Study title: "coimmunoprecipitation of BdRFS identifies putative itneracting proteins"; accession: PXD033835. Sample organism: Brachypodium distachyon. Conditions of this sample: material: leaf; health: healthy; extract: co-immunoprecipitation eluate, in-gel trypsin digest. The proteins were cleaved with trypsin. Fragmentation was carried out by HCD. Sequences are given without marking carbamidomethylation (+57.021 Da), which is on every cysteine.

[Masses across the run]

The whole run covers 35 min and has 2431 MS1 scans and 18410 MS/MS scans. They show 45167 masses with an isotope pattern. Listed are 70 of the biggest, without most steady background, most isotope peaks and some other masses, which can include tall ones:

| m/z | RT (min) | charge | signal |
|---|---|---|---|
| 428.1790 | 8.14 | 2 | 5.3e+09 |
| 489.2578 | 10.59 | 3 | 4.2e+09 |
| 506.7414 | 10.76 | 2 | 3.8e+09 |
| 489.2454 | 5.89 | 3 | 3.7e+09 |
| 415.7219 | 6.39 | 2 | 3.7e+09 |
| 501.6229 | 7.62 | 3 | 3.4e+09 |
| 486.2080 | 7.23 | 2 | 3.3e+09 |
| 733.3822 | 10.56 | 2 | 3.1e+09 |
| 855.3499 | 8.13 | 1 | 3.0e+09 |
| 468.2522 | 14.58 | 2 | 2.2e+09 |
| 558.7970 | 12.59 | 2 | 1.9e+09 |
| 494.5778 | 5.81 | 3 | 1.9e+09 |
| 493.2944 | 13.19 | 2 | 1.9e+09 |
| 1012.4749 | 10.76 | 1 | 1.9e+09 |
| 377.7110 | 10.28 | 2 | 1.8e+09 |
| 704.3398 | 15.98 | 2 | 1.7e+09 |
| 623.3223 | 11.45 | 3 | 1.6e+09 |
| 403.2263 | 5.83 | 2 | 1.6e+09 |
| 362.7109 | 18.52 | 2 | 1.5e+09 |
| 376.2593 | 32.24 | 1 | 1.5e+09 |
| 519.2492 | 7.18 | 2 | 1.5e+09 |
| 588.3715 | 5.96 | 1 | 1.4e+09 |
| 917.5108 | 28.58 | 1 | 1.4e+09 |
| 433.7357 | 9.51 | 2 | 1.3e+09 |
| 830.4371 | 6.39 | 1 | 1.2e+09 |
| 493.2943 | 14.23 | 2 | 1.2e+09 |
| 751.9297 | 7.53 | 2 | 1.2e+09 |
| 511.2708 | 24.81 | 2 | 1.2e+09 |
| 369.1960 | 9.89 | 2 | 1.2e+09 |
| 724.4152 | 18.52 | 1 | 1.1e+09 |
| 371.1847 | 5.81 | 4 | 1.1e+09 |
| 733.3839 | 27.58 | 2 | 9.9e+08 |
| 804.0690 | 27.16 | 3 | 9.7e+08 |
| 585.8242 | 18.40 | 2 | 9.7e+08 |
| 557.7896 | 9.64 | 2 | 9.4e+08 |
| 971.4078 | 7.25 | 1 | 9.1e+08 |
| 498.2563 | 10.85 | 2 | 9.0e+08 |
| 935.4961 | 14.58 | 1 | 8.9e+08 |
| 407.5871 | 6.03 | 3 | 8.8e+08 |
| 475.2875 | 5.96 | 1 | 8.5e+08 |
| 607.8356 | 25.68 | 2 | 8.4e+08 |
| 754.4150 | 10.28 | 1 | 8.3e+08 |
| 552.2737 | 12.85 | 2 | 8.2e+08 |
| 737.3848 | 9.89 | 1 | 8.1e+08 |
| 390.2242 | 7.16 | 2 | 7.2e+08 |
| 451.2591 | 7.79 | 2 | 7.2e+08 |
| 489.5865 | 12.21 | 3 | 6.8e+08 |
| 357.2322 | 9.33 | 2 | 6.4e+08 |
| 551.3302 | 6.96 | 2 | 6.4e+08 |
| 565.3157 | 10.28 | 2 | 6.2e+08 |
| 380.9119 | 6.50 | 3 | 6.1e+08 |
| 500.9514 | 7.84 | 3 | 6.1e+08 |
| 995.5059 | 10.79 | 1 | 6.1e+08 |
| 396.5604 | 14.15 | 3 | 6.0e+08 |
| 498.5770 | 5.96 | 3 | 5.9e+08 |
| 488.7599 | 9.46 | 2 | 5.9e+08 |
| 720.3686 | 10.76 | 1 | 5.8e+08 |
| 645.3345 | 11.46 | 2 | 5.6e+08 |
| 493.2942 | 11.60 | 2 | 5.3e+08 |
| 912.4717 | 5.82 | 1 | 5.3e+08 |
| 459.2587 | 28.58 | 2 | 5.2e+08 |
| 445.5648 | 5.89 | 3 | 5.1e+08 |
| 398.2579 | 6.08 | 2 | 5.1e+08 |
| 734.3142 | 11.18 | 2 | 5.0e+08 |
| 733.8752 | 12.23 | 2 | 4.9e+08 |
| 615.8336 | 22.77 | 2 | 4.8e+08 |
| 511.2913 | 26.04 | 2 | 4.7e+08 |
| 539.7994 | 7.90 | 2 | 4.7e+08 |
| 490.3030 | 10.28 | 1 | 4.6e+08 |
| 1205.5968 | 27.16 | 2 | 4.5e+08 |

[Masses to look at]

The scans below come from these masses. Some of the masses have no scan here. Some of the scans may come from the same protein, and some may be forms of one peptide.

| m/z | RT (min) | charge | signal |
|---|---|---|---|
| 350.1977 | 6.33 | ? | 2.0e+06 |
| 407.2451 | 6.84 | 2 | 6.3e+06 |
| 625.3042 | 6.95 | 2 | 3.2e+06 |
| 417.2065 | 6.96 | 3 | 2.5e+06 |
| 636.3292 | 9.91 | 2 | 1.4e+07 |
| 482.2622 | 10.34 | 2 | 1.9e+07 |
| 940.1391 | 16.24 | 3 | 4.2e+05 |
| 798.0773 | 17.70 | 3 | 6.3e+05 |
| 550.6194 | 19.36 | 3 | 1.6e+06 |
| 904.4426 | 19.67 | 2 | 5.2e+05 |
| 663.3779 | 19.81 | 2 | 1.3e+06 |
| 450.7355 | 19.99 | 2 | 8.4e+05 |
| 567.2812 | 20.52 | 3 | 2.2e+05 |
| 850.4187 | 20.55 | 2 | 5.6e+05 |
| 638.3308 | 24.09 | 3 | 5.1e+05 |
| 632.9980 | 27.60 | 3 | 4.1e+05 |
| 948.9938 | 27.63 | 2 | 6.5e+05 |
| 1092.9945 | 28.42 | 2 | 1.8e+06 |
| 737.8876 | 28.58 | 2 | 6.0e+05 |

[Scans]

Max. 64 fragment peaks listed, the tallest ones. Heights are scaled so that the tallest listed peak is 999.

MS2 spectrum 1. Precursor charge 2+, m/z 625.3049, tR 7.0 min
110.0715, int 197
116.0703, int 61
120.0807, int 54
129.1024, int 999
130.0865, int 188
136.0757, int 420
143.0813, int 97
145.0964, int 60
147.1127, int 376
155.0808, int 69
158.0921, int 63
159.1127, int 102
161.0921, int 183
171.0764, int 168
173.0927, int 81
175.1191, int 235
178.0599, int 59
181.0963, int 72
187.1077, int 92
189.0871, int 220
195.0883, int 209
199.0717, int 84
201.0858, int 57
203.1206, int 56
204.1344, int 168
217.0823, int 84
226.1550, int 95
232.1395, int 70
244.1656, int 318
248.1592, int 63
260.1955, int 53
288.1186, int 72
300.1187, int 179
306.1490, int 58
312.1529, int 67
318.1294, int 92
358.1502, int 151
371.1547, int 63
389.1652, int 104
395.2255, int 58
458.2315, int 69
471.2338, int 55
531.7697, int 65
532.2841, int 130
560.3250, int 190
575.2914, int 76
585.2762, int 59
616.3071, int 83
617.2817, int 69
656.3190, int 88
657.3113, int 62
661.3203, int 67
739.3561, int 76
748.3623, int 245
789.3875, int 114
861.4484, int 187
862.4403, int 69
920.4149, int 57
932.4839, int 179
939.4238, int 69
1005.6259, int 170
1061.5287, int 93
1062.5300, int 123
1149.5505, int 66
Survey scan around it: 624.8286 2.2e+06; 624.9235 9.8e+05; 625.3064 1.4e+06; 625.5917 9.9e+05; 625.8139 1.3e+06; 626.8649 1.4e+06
Possible peptides:
1) TSEALSEHFTK - 99%
Assignments: y(1) (147.11) | y(2) (248.16) | y(3) (395.23) | y(4) (532.28) | y(5) (661.32) | y(6) (748.36) | y(7) (861.45) | y(8) (932.48) | y(9) (1061.53) | b(2) (189.09) | b(3) (318.13) | b(4) (389.17) | y(1)-H2O (129.10) | y(1)-NH3 (130.09) | y(8)-NH3(2+) (458.23) | b(2)-H2O (171.08) | b(3)-H2O (300.12) | b(4)-H2O (371.15) | a(2) (161.09) | prec-H2O(2+) (616.31) | internal SEA (288.12) | imm. H (110.07) | imm. F (120.08) | y(9)+i (1062.53)

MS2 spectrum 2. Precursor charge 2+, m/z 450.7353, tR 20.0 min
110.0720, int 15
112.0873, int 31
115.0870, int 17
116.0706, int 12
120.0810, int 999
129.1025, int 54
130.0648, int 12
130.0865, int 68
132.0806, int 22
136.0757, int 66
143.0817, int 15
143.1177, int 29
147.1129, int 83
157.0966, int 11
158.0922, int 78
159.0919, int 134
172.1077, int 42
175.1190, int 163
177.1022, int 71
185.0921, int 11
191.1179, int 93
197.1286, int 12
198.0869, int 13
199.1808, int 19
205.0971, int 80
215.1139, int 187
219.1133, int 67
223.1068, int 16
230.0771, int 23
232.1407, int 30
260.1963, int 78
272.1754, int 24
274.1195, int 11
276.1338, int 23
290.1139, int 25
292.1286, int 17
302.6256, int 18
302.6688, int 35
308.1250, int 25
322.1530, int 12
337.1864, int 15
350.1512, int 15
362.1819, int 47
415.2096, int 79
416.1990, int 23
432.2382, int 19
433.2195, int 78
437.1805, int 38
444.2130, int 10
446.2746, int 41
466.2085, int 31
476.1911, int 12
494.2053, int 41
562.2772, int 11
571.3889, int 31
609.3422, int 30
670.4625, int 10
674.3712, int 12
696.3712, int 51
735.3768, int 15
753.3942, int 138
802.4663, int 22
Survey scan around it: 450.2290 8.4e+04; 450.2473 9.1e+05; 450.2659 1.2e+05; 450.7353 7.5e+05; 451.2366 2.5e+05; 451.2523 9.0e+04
Possible peptides:
1) FGSYWIK - 99%
Assignments: y(1) (147.11) | y(2) (260.20) | y(3) (446.27) | y(4) (609.34) | y(5) (696.37) | y(6) (753.39) | b(2) (205.10) | b(3) (292.13) | y(1)-H2O (129.10) | y(1)-NH3 (130.09) | y(6)-H2O (735.38) | b(3)-H2O (274.12) | b(4)-H2O (437.18) | a(2) (177.10) | internal GSY-H2O (290.11) | internal GSY (308.13) | internal YW-CO (322.15) | internal YW (350.15) | internal GSYW (494.21) | imm. F (120.08) | imm. Y (136.08) | imm. W (159.09)

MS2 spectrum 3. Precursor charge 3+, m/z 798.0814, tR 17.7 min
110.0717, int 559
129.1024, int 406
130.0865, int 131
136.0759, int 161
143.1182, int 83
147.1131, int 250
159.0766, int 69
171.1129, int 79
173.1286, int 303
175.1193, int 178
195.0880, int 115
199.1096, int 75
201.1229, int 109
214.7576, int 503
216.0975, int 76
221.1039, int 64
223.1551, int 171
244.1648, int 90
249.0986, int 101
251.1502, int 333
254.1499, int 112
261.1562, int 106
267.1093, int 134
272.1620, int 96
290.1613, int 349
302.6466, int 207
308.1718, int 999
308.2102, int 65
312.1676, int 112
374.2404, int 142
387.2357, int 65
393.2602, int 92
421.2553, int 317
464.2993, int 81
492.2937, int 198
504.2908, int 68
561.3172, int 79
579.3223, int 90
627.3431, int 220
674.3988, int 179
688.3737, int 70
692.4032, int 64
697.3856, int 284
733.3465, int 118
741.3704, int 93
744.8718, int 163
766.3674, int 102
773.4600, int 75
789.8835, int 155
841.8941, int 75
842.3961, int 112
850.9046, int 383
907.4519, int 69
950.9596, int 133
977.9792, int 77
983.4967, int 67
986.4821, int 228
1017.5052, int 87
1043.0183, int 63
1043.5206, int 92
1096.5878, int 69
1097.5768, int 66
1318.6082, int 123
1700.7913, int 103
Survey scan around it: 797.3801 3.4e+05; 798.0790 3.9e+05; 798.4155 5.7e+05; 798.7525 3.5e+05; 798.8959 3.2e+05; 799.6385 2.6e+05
Possible peptides:
1) GIHLASIPDGLADDEDRKDLNK - 99%
Assignments: y(1) (147.11) | y(2) (261.16) | y(3) (374.24) | y(6) (773.46) | y(6)(2+) (387.24) | y(11) (1318.61) | y(13)(2+) (744.87) | y(15) (1700.79) | y(15)(2+) (850.90) | y(16)(2+) (907.45) | y(17)(2+) (950.96) | y(18)(2+) (986.48) | y(19)(2+) (1043.02) | y(20)(3+) (741.37) | b(2) (171.11) | b(3) (308.17) | b(4) (421.26) | b(5) (492.29) | b(6) (579.32) | b(6)(2+) (290.16) | b(7) (692.40) | y(1)-H2O (129.10) | y(1)-NH3 (130.09) | y(15)-H2O(2+) (841.89) | y(15)-NH3(2+) (842.40) | y(18)-NH3(2+) (977.98) | b(6)-H2O (561.32) | b(7)-H2O (674.40) | a(2) (143.12) | a(4) (393.26) | a(5) (464.30) | internal AS (159.08) | internal SI-CO (173.13) | internal SI (201.12) | internal IH-CO (223.16) | internal IH (251.15) | internal LAS-H2O (254.15) | internal LAS (272.16) | imm. H (110.07) | y(19)(2+)+i (1043.52)

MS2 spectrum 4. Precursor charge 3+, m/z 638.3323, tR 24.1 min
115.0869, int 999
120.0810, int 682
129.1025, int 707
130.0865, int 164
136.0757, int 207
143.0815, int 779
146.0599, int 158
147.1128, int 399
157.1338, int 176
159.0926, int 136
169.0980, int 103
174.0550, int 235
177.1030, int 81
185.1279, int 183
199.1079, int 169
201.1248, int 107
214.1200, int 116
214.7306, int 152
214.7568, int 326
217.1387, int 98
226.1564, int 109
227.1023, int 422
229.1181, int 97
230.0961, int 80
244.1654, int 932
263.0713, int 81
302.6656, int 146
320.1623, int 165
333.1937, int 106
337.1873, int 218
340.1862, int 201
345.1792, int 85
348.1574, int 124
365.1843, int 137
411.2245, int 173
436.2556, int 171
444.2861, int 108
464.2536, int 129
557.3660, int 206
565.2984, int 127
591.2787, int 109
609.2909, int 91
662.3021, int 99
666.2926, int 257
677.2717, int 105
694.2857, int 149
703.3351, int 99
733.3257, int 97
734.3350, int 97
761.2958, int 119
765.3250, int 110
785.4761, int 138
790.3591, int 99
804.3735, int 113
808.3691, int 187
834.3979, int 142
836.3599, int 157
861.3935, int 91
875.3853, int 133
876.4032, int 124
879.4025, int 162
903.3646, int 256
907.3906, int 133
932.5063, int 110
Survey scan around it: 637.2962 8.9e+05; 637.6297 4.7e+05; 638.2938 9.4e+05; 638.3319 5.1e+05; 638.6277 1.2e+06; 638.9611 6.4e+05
Possible peptides:
1) TDKTYPAGFM[Oxidation]DIISIPK - 99%
Assignments: y(1) (147.11) | y(2) (244.17) | y(4) (444.29) | y(5) (557.37) | y(7) (785.48) | y(8) (932.51) | b(3) (345.18) | b(5) (609.29) | b(8) (834.40) | y(1)-H2O (129.10) | y(1)-NH3 (130.09) | y(2)-H2O (226.16) | b(5)-H2O (591.28) | imm. F (120.08) | imm. Y (136.08)

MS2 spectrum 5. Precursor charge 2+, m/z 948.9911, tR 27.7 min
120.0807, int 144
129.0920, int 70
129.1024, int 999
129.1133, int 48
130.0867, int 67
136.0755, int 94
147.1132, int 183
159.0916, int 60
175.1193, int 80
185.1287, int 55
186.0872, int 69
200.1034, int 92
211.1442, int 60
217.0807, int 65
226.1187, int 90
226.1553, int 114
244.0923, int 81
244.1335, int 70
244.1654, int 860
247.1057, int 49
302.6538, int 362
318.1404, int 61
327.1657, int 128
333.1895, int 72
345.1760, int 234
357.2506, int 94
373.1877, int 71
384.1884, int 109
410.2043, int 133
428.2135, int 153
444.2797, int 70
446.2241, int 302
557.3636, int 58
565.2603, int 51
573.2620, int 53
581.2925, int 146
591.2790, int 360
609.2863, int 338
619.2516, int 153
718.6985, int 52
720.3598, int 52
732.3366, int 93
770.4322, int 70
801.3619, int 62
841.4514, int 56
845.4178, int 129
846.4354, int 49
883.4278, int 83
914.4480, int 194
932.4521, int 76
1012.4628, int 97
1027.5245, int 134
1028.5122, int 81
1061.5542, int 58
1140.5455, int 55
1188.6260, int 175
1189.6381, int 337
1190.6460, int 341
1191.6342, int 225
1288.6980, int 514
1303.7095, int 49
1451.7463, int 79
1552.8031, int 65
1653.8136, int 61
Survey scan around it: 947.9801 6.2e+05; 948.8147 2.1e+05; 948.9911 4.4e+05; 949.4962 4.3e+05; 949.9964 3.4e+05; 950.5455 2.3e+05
Relative to scan 4, this peptide measures about 16.01 Da lighter. Shared peaks include scan 4's b(3), b(5), y(1), y(2), y(4) and y(5).
Possible peptides:
1) TDKTYPAGFMDIISIPK - 99%
Assignments: y(1) (147.11) | y(2) (244.17) | y(3) (357.25) | y(4) (444.28) | y(5) (557.36) | y(11) (1191.63) | y(12) (1288.70) | y(13) (1451.75) | y(14) (1552.80) | b(2) (217.08) | b(3) (345.18) | b(4) (446.22) | b(5) (609.29) | b(15) (1653.81) | y(1)-H2O (129.10) | y(1)-NH3 (130.09) | y(2)-H2O (226.16) | b(3)-H2O (327.17) | b(4)-H2O (428.21) | b(5)-H2O (591.28) | a(5) (581.29) | internal IP (211.14) | internal PAG (226.12) | internal PAGF (373.19) | internal PAGFMD (619.25) | imm. F (120.08) | imm. Y (136.08)

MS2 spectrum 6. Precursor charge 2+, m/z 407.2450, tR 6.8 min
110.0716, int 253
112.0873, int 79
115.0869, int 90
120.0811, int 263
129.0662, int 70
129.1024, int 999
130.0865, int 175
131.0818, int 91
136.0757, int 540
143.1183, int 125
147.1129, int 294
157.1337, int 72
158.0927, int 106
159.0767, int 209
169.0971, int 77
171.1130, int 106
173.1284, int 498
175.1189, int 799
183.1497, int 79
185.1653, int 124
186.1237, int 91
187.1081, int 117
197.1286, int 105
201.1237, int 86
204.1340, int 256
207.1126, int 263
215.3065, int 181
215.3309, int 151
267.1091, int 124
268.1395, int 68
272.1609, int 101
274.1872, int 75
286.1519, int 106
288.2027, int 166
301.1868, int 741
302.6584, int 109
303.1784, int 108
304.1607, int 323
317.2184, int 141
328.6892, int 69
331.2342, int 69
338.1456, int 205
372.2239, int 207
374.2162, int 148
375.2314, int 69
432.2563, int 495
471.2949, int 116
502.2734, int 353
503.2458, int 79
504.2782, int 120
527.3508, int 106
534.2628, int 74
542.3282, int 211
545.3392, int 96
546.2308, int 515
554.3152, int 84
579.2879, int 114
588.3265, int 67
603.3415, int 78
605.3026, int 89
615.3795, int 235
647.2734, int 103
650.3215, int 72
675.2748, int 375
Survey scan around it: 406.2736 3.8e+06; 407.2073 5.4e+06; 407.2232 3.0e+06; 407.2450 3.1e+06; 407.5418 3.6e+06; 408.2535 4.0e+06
Possible peptides:
1) TGLAVAPGK - 99%
Assignments: y(1) (147.11) | y(2) (204.13) | y(3) (301.19) | y(4) (372.22) | y(5) (471.29) | y(6) (542.33) | b(2) (159.08) | b(3) (272.16) | y(1)-H2O (129.10) | y(1)-NH3 (130.09) | y(2)-H2O (186.12) | y(2)-NH3 (187.11) | a(2) (131.08)

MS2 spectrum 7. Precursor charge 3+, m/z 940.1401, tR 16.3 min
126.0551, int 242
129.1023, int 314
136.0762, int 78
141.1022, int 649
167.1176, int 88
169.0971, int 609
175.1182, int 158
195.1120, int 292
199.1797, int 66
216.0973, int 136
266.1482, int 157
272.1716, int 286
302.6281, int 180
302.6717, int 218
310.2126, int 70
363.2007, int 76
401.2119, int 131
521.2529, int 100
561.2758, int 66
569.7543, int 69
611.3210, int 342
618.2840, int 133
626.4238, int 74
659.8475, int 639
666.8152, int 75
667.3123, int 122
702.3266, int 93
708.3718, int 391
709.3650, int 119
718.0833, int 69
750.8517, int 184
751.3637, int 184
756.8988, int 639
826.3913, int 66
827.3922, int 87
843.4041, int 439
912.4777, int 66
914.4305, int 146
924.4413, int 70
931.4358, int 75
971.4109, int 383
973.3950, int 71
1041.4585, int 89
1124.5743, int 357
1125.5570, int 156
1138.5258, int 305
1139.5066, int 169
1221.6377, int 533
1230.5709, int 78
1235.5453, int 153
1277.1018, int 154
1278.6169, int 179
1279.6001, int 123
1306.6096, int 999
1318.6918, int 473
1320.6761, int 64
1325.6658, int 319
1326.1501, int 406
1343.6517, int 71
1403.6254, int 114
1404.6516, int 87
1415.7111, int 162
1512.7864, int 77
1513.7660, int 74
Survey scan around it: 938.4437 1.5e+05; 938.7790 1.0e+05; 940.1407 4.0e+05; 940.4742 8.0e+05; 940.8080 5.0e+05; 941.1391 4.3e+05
Possible peptides:
1) APPPPPRDEYGEPPPPPLAPGQGGQSGR - 90%
Assignments: y(1) (175.12) | y(6) (561.28) | y(9) (843.40) | y(10) (914.43) | y(12) (1124.57) | y(13) (1221.64) | y(13)(2+) (611.32) | y(14) (1318.69) | y(14)(2+) (659.85) | y(15) (1415.71) | y(15)(2+) (708.37) | y(16) (1512.79) | y(16)(2+) (756.90) | y(26)(2+) (1325.67) | b(2) (169.10) | b(3) (266.15) | b(4) (363.20) | b(12) (1306.61) | b(13)(2+) (702.33) | b(14)(2+) (750.85) | y(9)-NH3 (826.39) | a(2) (141.10) | internal PP-CO (167.12) | internal PP (195.11) | internal QS (216.10) | imm. Y (136.08)

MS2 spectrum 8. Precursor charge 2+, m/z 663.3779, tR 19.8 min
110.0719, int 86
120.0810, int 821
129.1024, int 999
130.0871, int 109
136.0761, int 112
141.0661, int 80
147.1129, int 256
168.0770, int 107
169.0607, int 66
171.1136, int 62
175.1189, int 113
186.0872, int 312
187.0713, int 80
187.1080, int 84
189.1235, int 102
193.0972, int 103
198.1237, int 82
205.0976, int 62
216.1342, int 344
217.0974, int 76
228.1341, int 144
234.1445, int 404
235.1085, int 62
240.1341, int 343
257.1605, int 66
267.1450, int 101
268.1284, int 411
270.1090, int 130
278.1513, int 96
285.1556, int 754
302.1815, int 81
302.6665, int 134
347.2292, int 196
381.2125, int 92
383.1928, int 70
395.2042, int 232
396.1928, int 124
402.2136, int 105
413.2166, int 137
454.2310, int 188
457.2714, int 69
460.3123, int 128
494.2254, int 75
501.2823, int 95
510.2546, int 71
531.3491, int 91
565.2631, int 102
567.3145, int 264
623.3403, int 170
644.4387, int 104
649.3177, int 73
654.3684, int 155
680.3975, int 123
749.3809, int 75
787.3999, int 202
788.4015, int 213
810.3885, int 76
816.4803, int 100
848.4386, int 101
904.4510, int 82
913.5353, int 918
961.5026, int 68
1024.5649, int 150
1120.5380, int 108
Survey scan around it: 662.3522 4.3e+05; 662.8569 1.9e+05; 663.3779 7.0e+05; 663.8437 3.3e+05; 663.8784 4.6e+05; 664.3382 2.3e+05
Possible peptides:
1) QGVQPGDLAIISK - 99%
Assignments: y(1) (147.11) | y(2) (234.14) | y(3) (347.23) | y(4) (460.31) | y(5) (531.35) | y(6) (644.44) | y(8) (816.48) | y(9) (913.54) | y(9)(2+) (457.27) | b(2) (186.09) | b(3) (285.16) | b(4) (413.22) | y(1)-H2O (129.10) | y(1)-NH3 (130.09) | y(2)-H2O (216.13) | y(10)-NH3 (1024.56) | b(2)-H2O (168.08) | b(2)-NH3 (169.06) | b(3)-H2O (267.15) | b(3)-NH3 (268.13) | b(4)-H2O (395.20) | b(10)-H2O (961.50) | a(3) (257.16) | prec-H2O(2+) (654.37) | internal VQ (228.13) | internal PGD (270.11) | internal PGDL (383.19) | internal PGDLA (454.23) | internal PGDLAI (567.31)

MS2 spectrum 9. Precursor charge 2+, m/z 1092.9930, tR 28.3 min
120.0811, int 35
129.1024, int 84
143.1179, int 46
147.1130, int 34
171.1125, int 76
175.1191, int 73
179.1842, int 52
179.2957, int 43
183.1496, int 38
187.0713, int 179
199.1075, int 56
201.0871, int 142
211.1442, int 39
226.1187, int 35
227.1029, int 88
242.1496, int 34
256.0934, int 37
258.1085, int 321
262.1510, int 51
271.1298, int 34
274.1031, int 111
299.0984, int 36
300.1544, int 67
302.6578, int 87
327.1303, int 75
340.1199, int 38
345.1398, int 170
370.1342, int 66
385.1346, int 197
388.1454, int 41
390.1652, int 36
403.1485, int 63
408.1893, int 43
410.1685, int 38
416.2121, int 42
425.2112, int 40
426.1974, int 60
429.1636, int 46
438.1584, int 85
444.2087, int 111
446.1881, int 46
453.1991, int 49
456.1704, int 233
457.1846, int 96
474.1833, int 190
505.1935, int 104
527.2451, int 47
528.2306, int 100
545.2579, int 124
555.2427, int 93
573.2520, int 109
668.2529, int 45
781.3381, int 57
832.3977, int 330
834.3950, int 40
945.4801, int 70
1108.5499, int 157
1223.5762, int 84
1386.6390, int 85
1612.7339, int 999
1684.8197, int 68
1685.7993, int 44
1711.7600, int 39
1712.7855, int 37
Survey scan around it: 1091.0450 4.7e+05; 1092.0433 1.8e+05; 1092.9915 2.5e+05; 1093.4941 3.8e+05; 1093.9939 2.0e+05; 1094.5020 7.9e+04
Possible peptides:
1) ESGEAVPEYDYLPYFYSR - 99%
Assignments: y(1) (175.12) | y(2) (262.15) | y(3) (425.21) | y(6) (832.40) | y(7) (945.48) | y(8) (1108.55) | y(9) (1223.58) | y(10) (1386.64) | y(12) (1612.73) | b(3) (274.10) | b(4) (403.15) | b(5) (474.18) | b(6) (573.25) | y(3)-NH3 (408.19) | b(3)-H2O (256.09) | b(4)-H2O (385.13) | b(5)-H2O (456.17) | b(6)-H2O (555.24) | b(8)-H2O (781.34) | a(5) (446.19) | a(6) (545.26) | internal AV-CO (143.12) | internal AV (171.11) | internal LP-CO (183.15) | internal GE (187.07) | internal PE-CO (199.11) | internal EA (201.09) | internal LP (211.14) | internal PE (227.10) | internal GEA (258.11) | internal EAV (300.15) | internal SGEA (345.14) | internal PEY (390.17) | internal PEYD (505.19) | internal PEYDY (668.25) | imm. F (120.08)

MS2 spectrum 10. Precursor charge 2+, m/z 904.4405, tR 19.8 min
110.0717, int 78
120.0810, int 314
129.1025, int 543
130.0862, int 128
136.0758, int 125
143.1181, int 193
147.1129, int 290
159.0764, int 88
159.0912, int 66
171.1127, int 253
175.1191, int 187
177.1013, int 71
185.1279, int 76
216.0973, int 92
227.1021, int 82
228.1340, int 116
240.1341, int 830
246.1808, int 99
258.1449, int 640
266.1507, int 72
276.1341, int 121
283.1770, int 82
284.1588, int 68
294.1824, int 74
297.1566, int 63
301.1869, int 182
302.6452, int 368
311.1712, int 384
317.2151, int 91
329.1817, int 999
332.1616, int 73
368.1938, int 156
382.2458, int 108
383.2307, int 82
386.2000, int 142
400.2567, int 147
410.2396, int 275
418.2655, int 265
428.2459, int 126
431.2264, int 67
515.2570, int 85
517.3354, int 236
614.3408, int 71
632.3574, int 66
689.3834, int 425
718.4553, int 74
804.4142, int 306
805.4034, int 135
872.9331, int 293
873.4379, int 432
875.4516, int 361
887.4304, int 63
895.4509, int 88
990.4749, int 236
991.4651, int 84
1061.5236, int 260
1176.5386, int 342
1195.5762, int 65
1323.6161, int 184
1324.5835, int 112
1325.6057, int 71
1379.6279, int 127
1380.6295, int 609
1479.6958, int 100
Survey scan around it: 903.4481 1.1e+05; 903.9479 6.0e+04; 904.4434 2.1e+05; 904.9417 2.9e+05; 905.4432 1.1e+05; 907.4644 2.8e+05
Possible peptides:
1) GTVAVGFDADAN[Deamidated]GDVTAVK - 99%
Assignments: y(1) (147.11) | y(2) (246.18) | y(3) (317.22) | y(4) (418.27) | y(5) (517.34) | y(6) (632.36) | y(7) (689.38) | y(8) (804.41) | y(9) (875.45) | y(10) (990.47) | y(11) (1061.52) | y(13) (1323.62) | y(14) (1380.63) | y(15) (1479.70) | b(2) (159.08) | b(3) (258.14) | b(4) (329.18) | b(5) (428.25) | y(1)-H2O (129.10) | y(1)-NH3 (130.09) | y(4)-H2O (400.26) | b(3)-H2O (240.13) | b(4)-H2O (311.17) | b(5)-H2O (410.24) | a(4) (301.19) | internal VA-CO (143.12) | internal VA (171.11) | internal AVG (228.13) | imm. F (120.08)

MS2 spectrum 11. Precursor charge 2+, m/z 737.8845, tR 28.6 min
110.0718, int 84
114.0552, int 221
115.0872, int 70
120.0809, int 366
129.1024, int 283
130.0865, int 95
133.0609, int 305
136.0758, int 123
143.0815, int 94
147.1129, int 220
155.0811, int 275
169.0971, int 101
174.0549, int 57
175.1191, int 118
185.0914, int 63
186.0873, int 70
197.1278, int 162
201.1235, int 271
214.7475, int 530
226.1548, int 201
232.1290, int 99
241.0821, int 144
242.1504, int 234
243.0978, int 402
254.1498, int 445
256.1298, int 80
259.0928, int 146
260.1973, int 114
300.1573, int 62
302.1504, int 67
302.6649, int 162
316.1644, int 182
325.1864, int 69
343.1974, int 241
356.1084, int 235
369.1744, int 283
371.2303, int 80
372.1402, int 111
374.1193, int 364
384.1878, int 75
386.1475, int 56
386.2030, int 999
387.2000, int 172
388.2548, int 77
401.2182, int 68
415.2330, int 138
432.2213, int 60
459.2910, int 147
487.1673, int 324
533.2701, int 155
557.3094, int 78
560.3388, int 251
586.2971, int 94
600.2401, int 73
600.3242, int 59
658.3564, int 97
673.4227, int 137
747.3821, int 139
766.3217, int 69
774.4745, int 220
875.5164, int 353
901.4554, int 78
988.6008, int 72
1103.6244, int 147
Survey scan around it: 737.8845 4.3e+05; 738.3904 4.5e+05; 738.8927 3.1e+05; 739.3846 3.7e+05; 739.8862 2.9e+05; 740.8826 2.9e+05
Possible peptides:
1) [Acetyl]-AEEDLTTLTAQLK - 99%
Assignments: y(1) (147.11) | y(2) (260.20) | y(3) (388.25) | y(4) (459.29) | y(5) (560.34) | y(6) (673.42) | y(7) (774.47) | y(8) (875.52) | y(9) (988.60) | y(10) (1103.62) | b(1) (114.06) | b(2) (243.10) | b(3) (372.14) | b(4) (487.17) | y(1)-H2O (129.10) | y(1)-NH3 (130.09) | y(3)-NH3 (371.23) | internal EED-H2O (356.11) | internal EED (374.12)

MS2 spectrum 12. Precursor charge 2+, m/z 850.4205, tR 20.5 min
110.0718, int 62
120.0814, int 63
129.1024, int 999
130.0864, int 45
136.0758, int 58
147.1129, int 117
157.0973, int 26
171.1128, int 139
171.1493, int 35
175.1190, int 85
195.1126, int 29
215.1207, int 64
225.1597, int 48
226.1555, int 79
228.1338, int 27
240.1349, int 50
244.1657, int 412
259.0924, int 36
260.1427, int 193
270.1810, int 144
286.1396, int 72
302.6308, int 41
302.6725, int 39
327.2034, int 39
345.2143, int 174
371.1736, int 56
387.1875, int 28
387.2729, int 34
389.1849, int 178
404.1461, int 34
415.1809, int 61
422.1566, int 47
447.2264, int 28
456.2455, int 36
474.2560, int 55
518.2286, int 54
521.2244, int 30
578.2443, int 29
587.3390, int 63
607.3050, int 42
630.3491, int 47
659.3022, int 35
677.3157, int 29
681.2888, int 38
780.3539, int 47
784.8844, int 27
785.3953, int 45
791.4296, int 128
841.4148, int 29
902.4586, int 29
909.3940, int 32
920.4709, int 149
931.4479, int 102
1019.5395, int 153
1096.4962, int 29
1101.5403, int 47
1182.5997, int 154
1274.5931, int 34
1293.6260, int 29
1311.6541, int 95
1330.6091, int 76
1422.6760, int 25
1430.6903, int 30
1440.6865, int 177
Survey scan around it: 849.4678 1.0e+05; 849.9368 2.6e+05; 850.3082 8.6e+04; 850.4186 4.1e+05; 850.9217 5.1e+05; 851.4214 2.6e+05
Possible peptides:
1) MKEEYVEGFLETPK - 99%
Assignments: y(1) (147.11) | y(2) (244.17) | y(3) (345.21) | y(4) (474.26) | y(5) (587.34) | y(7) (791.43) | y(8) (920.47) | y(9) (1019.54) | y(10) (1182.60) | y(11) (1311.65) | y(12) (1440.69) | b(2) (260.14) | b(3) (389.18) | b(4) (518.23) | b(5) (681.29) | b(6) (780.35) | b(7) (909.39) | y(1)-H2O (129.10) | y(1)-NH3 (130.09) | y(2)-H2O (226.16) | y(3)-H2O (327.20) | y(4)-H2O (456.25) | y(8)-H2O (902.46) | y(11)-H2O (1293.63) | y(12)-H2O (1422.68) | b(3)-H2O (371.17) | prec-H2O(2+) (841.41) | internal EE (259.09) | internal VEG (286.14) | internal KEE (387.19) | internal EEY-H2O (404.15) | internal EEY (422.16) | internal EGFL (447.23) | internal EEYV (521.22) | imm. F (120.08) | imm. Y (136.08)

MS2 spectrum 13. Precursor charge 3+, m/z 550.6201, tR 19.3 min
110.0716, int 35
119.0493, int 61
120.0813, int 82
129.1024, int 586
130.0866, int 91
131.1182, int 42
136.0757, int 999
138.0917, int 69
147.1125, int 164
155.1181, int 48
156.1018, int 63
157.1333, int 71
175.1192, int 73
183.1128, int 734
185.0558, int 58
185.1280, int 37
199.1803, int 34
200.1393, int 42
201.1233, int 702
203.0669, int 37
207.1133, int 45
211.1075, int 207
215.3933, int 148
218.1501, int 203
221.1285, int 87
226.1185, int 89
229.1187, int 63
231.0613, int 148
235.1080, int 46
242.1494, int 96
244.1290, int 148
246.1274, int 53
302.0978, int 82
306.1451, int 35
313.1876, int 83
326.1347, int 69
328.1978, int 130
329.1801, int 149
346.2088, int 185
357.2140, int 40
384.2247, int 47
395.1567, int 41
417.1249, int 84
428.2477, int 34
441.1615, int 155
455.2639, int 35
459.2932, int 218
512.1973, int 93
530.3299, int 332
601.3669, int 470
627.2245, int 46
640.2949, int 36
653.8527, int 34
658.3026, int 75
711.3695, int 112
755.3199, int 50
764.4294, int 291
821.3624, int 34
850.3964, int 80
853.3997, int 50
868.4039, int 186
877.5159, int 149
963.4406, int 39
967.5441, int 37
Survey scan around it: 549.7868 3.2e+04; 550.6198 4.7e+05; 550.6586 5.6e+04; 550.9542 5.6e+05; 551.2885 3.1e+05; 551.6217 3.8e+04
Possible peptides:
1) EVDDADKLYAAIQAK - 99%
Assignments: y(1) (147.11) | y(2) (218.15) | y(3) (346.21) | y(4) (459.29) | y(5) (530.33) | y(6) (601.37) | y(7) (764.43) | y(8) (877.52) | y(12)(2+) (653.85) | y(13)(2+) (711.37) | b(2) (229.12) | y(1)-H2O (129.10) | y(1)-NH3 (130.09) | y(2)-H2O (200.14) | y(3)-H2O (328.20) | y(3)-NH3 (329.18) | b(2)-H2O (211.11) | b(3)-H2O (326.13) | b(4)-H2O (441.16) | b(5)-H2O (512.20) | b(6)-H2O (627.22) | b(7)-H2O (755.32) | b(8)-H2O (868.40) | a(2) (201.12) | internal AI-CO (157.13) | internal AI (185.13) | internal DD-CO (203.07) | internal YA-CO (207.11) | internal DD (231.06) | internal YA (235.11) | internal IQ (242.15) | internal DK (244.13) | internal DDA (302.10) | internal YAA (306.15) | internal AIQ (313.19) | internal DKL (357.21) | internal AAIQ (384.22) | internal DDAD (417.12) | internal ADKL (428.25) | imm. Y (136.08)

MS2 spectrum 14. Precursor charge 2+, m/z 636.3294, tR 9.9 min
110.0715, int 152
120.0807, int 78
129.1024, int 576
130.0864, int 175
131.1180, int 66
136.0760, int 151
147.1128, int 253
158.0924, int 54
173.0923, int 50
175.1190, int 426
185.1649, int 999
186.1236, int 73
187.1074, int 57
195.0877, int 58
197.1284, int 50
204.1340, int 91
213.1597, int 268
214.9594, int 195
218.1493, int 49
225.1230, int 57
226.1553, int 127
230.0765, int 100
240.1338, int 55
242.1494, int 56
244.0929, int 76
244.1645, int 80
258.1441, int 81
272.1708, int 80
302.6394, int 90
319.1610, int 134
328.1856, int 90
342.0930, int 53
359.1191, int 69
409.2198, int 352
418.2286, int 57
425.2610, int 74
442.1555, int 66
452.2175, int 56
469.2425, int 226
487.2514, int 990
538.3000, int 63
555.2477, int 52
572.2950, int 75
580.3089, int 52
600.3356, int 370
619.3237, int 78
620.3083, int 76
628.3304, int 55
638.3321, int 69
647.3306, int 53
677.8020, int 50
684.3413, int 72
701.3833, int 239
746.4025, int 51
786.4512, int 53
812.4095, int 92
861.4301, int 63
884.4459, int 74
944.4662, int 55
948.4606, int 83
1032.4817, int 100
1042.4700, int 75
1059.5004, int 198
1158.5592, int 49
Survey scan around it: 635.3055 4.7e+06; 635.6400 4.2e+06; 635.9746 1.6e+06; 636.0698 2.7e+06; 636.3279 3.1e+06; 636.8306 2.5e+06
Possible peptides:
1) [Gln->pyro-Glu]-QIVSDVNEEKK - 90%
Assignments: y(1) (147.11) | y(5) (647.33) | y(6) (746.40) | y(7) (861.43) | y(8) (948.46) | b(2) (225.12) | y(1)-H2O (129.10) | y(1)-NH3 (130.09) | y(10)-NH3(2+) (572.30) | a(2) (197.13)

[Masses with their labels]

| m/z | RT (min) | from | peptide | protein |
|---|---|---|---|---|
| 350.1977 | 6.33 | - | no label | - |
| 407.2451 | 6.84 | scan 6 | TGLAVAPGK | Glycosyltransferase (I1GN54) |
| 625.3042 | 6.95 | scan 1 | TSEALSEHFTK | W2 domain-containing protein (I1ILV8) |
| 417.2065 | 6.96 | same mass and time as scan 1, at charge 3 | TSEALSEHFTK | W2 domain-containing protein (I1ILV8) |
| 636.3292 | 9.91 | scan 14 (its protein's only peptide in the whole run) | [Gln->pyro-Glu]-QIVSDVNEEKK | 1,4-alpha-glucan branching enzyme (I1GV79) (rests on one peptide) |
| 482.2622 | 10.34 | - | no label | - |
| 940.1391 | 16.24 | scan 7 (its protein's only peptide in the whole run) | APPPPPRDEYGEPPPPPLAPGQGGQSGR | Single-stranded DNA-binding protein WHY1, chloroplastic (I1H1M7) (rests on one peptide) |
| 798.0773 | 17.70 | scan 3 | GIHLASIPDGLADDEDRKDLNK | Glycosyltransferase (I1GN54) |
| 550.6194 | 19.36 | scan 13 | EVDDADKLYAAIQAK | monodehydroascorbate reductase (NADH) (I1IT00) |
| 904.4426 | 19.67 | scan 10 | GTVAVGFDADAN[Deamidated]GDVTAVK | monodehydroascorbate reductase (NADH) (I1IT00) |
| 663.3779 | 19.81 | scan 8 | QGVQPGDLAIISK | monodehydroascorbate reductase (NADH) (I1IT00) |
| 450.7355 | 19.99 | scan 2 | FGSYWIK | monodehydroascorbate reductase (NADH) (I1IT00) |
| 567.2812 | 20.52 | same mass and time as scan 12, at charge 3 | MKEEYVEGFLETPK | Plastid lipid-associated protein/fibrillin conserved domain-containing protein (I1J335) |
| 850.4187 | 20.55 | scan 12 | MKEEYVEGFLETPK | Plastid lipid-associated protein/fibrillin conserved domain-containing protein (I1J335) |
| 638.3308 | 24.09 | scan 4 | TDKTYPAGFM[Oxidation]DIISIPK | 40S ribosomal protein S4 (I1HLR2) |
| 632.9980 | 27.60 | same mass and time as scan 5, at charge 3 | TDKTYPAGFMDIISIPK | 40S ribosomal protein S4 (I1HLR2) |
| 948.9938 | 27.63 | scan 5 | TDKTYPAGFMDIISIPK | 40S ribosomal protein S4 (I1HLR2) |
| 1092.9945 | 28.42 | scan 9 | ESGEAVPEYDYLPYFYSR | monodehydroascorbate reductase (NADH) (I1IT00) |
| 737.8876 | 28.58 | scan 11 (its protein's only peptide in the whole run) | [Acetyl]-AEEDLTTLTAQLK | 4-coumarate--CoA ligase (I1J3J6) (rests on one peptide) |

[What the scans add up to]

- Scans 2, 8, 9, 10 and 13: 5 peptides of monodehydroascorbate reductase (NADH) (LOC100825974, I1IT00). These scans cover residues 28-40, 148-162, 226-244, 334-351 and 382-388 of its 435 residues.
- Scans 3 and 6: 2 peptides of Glycosyltransferase (LOC112270133, I1GN54). These scans cover residues 59-80 and 390-398 of its 454 residues.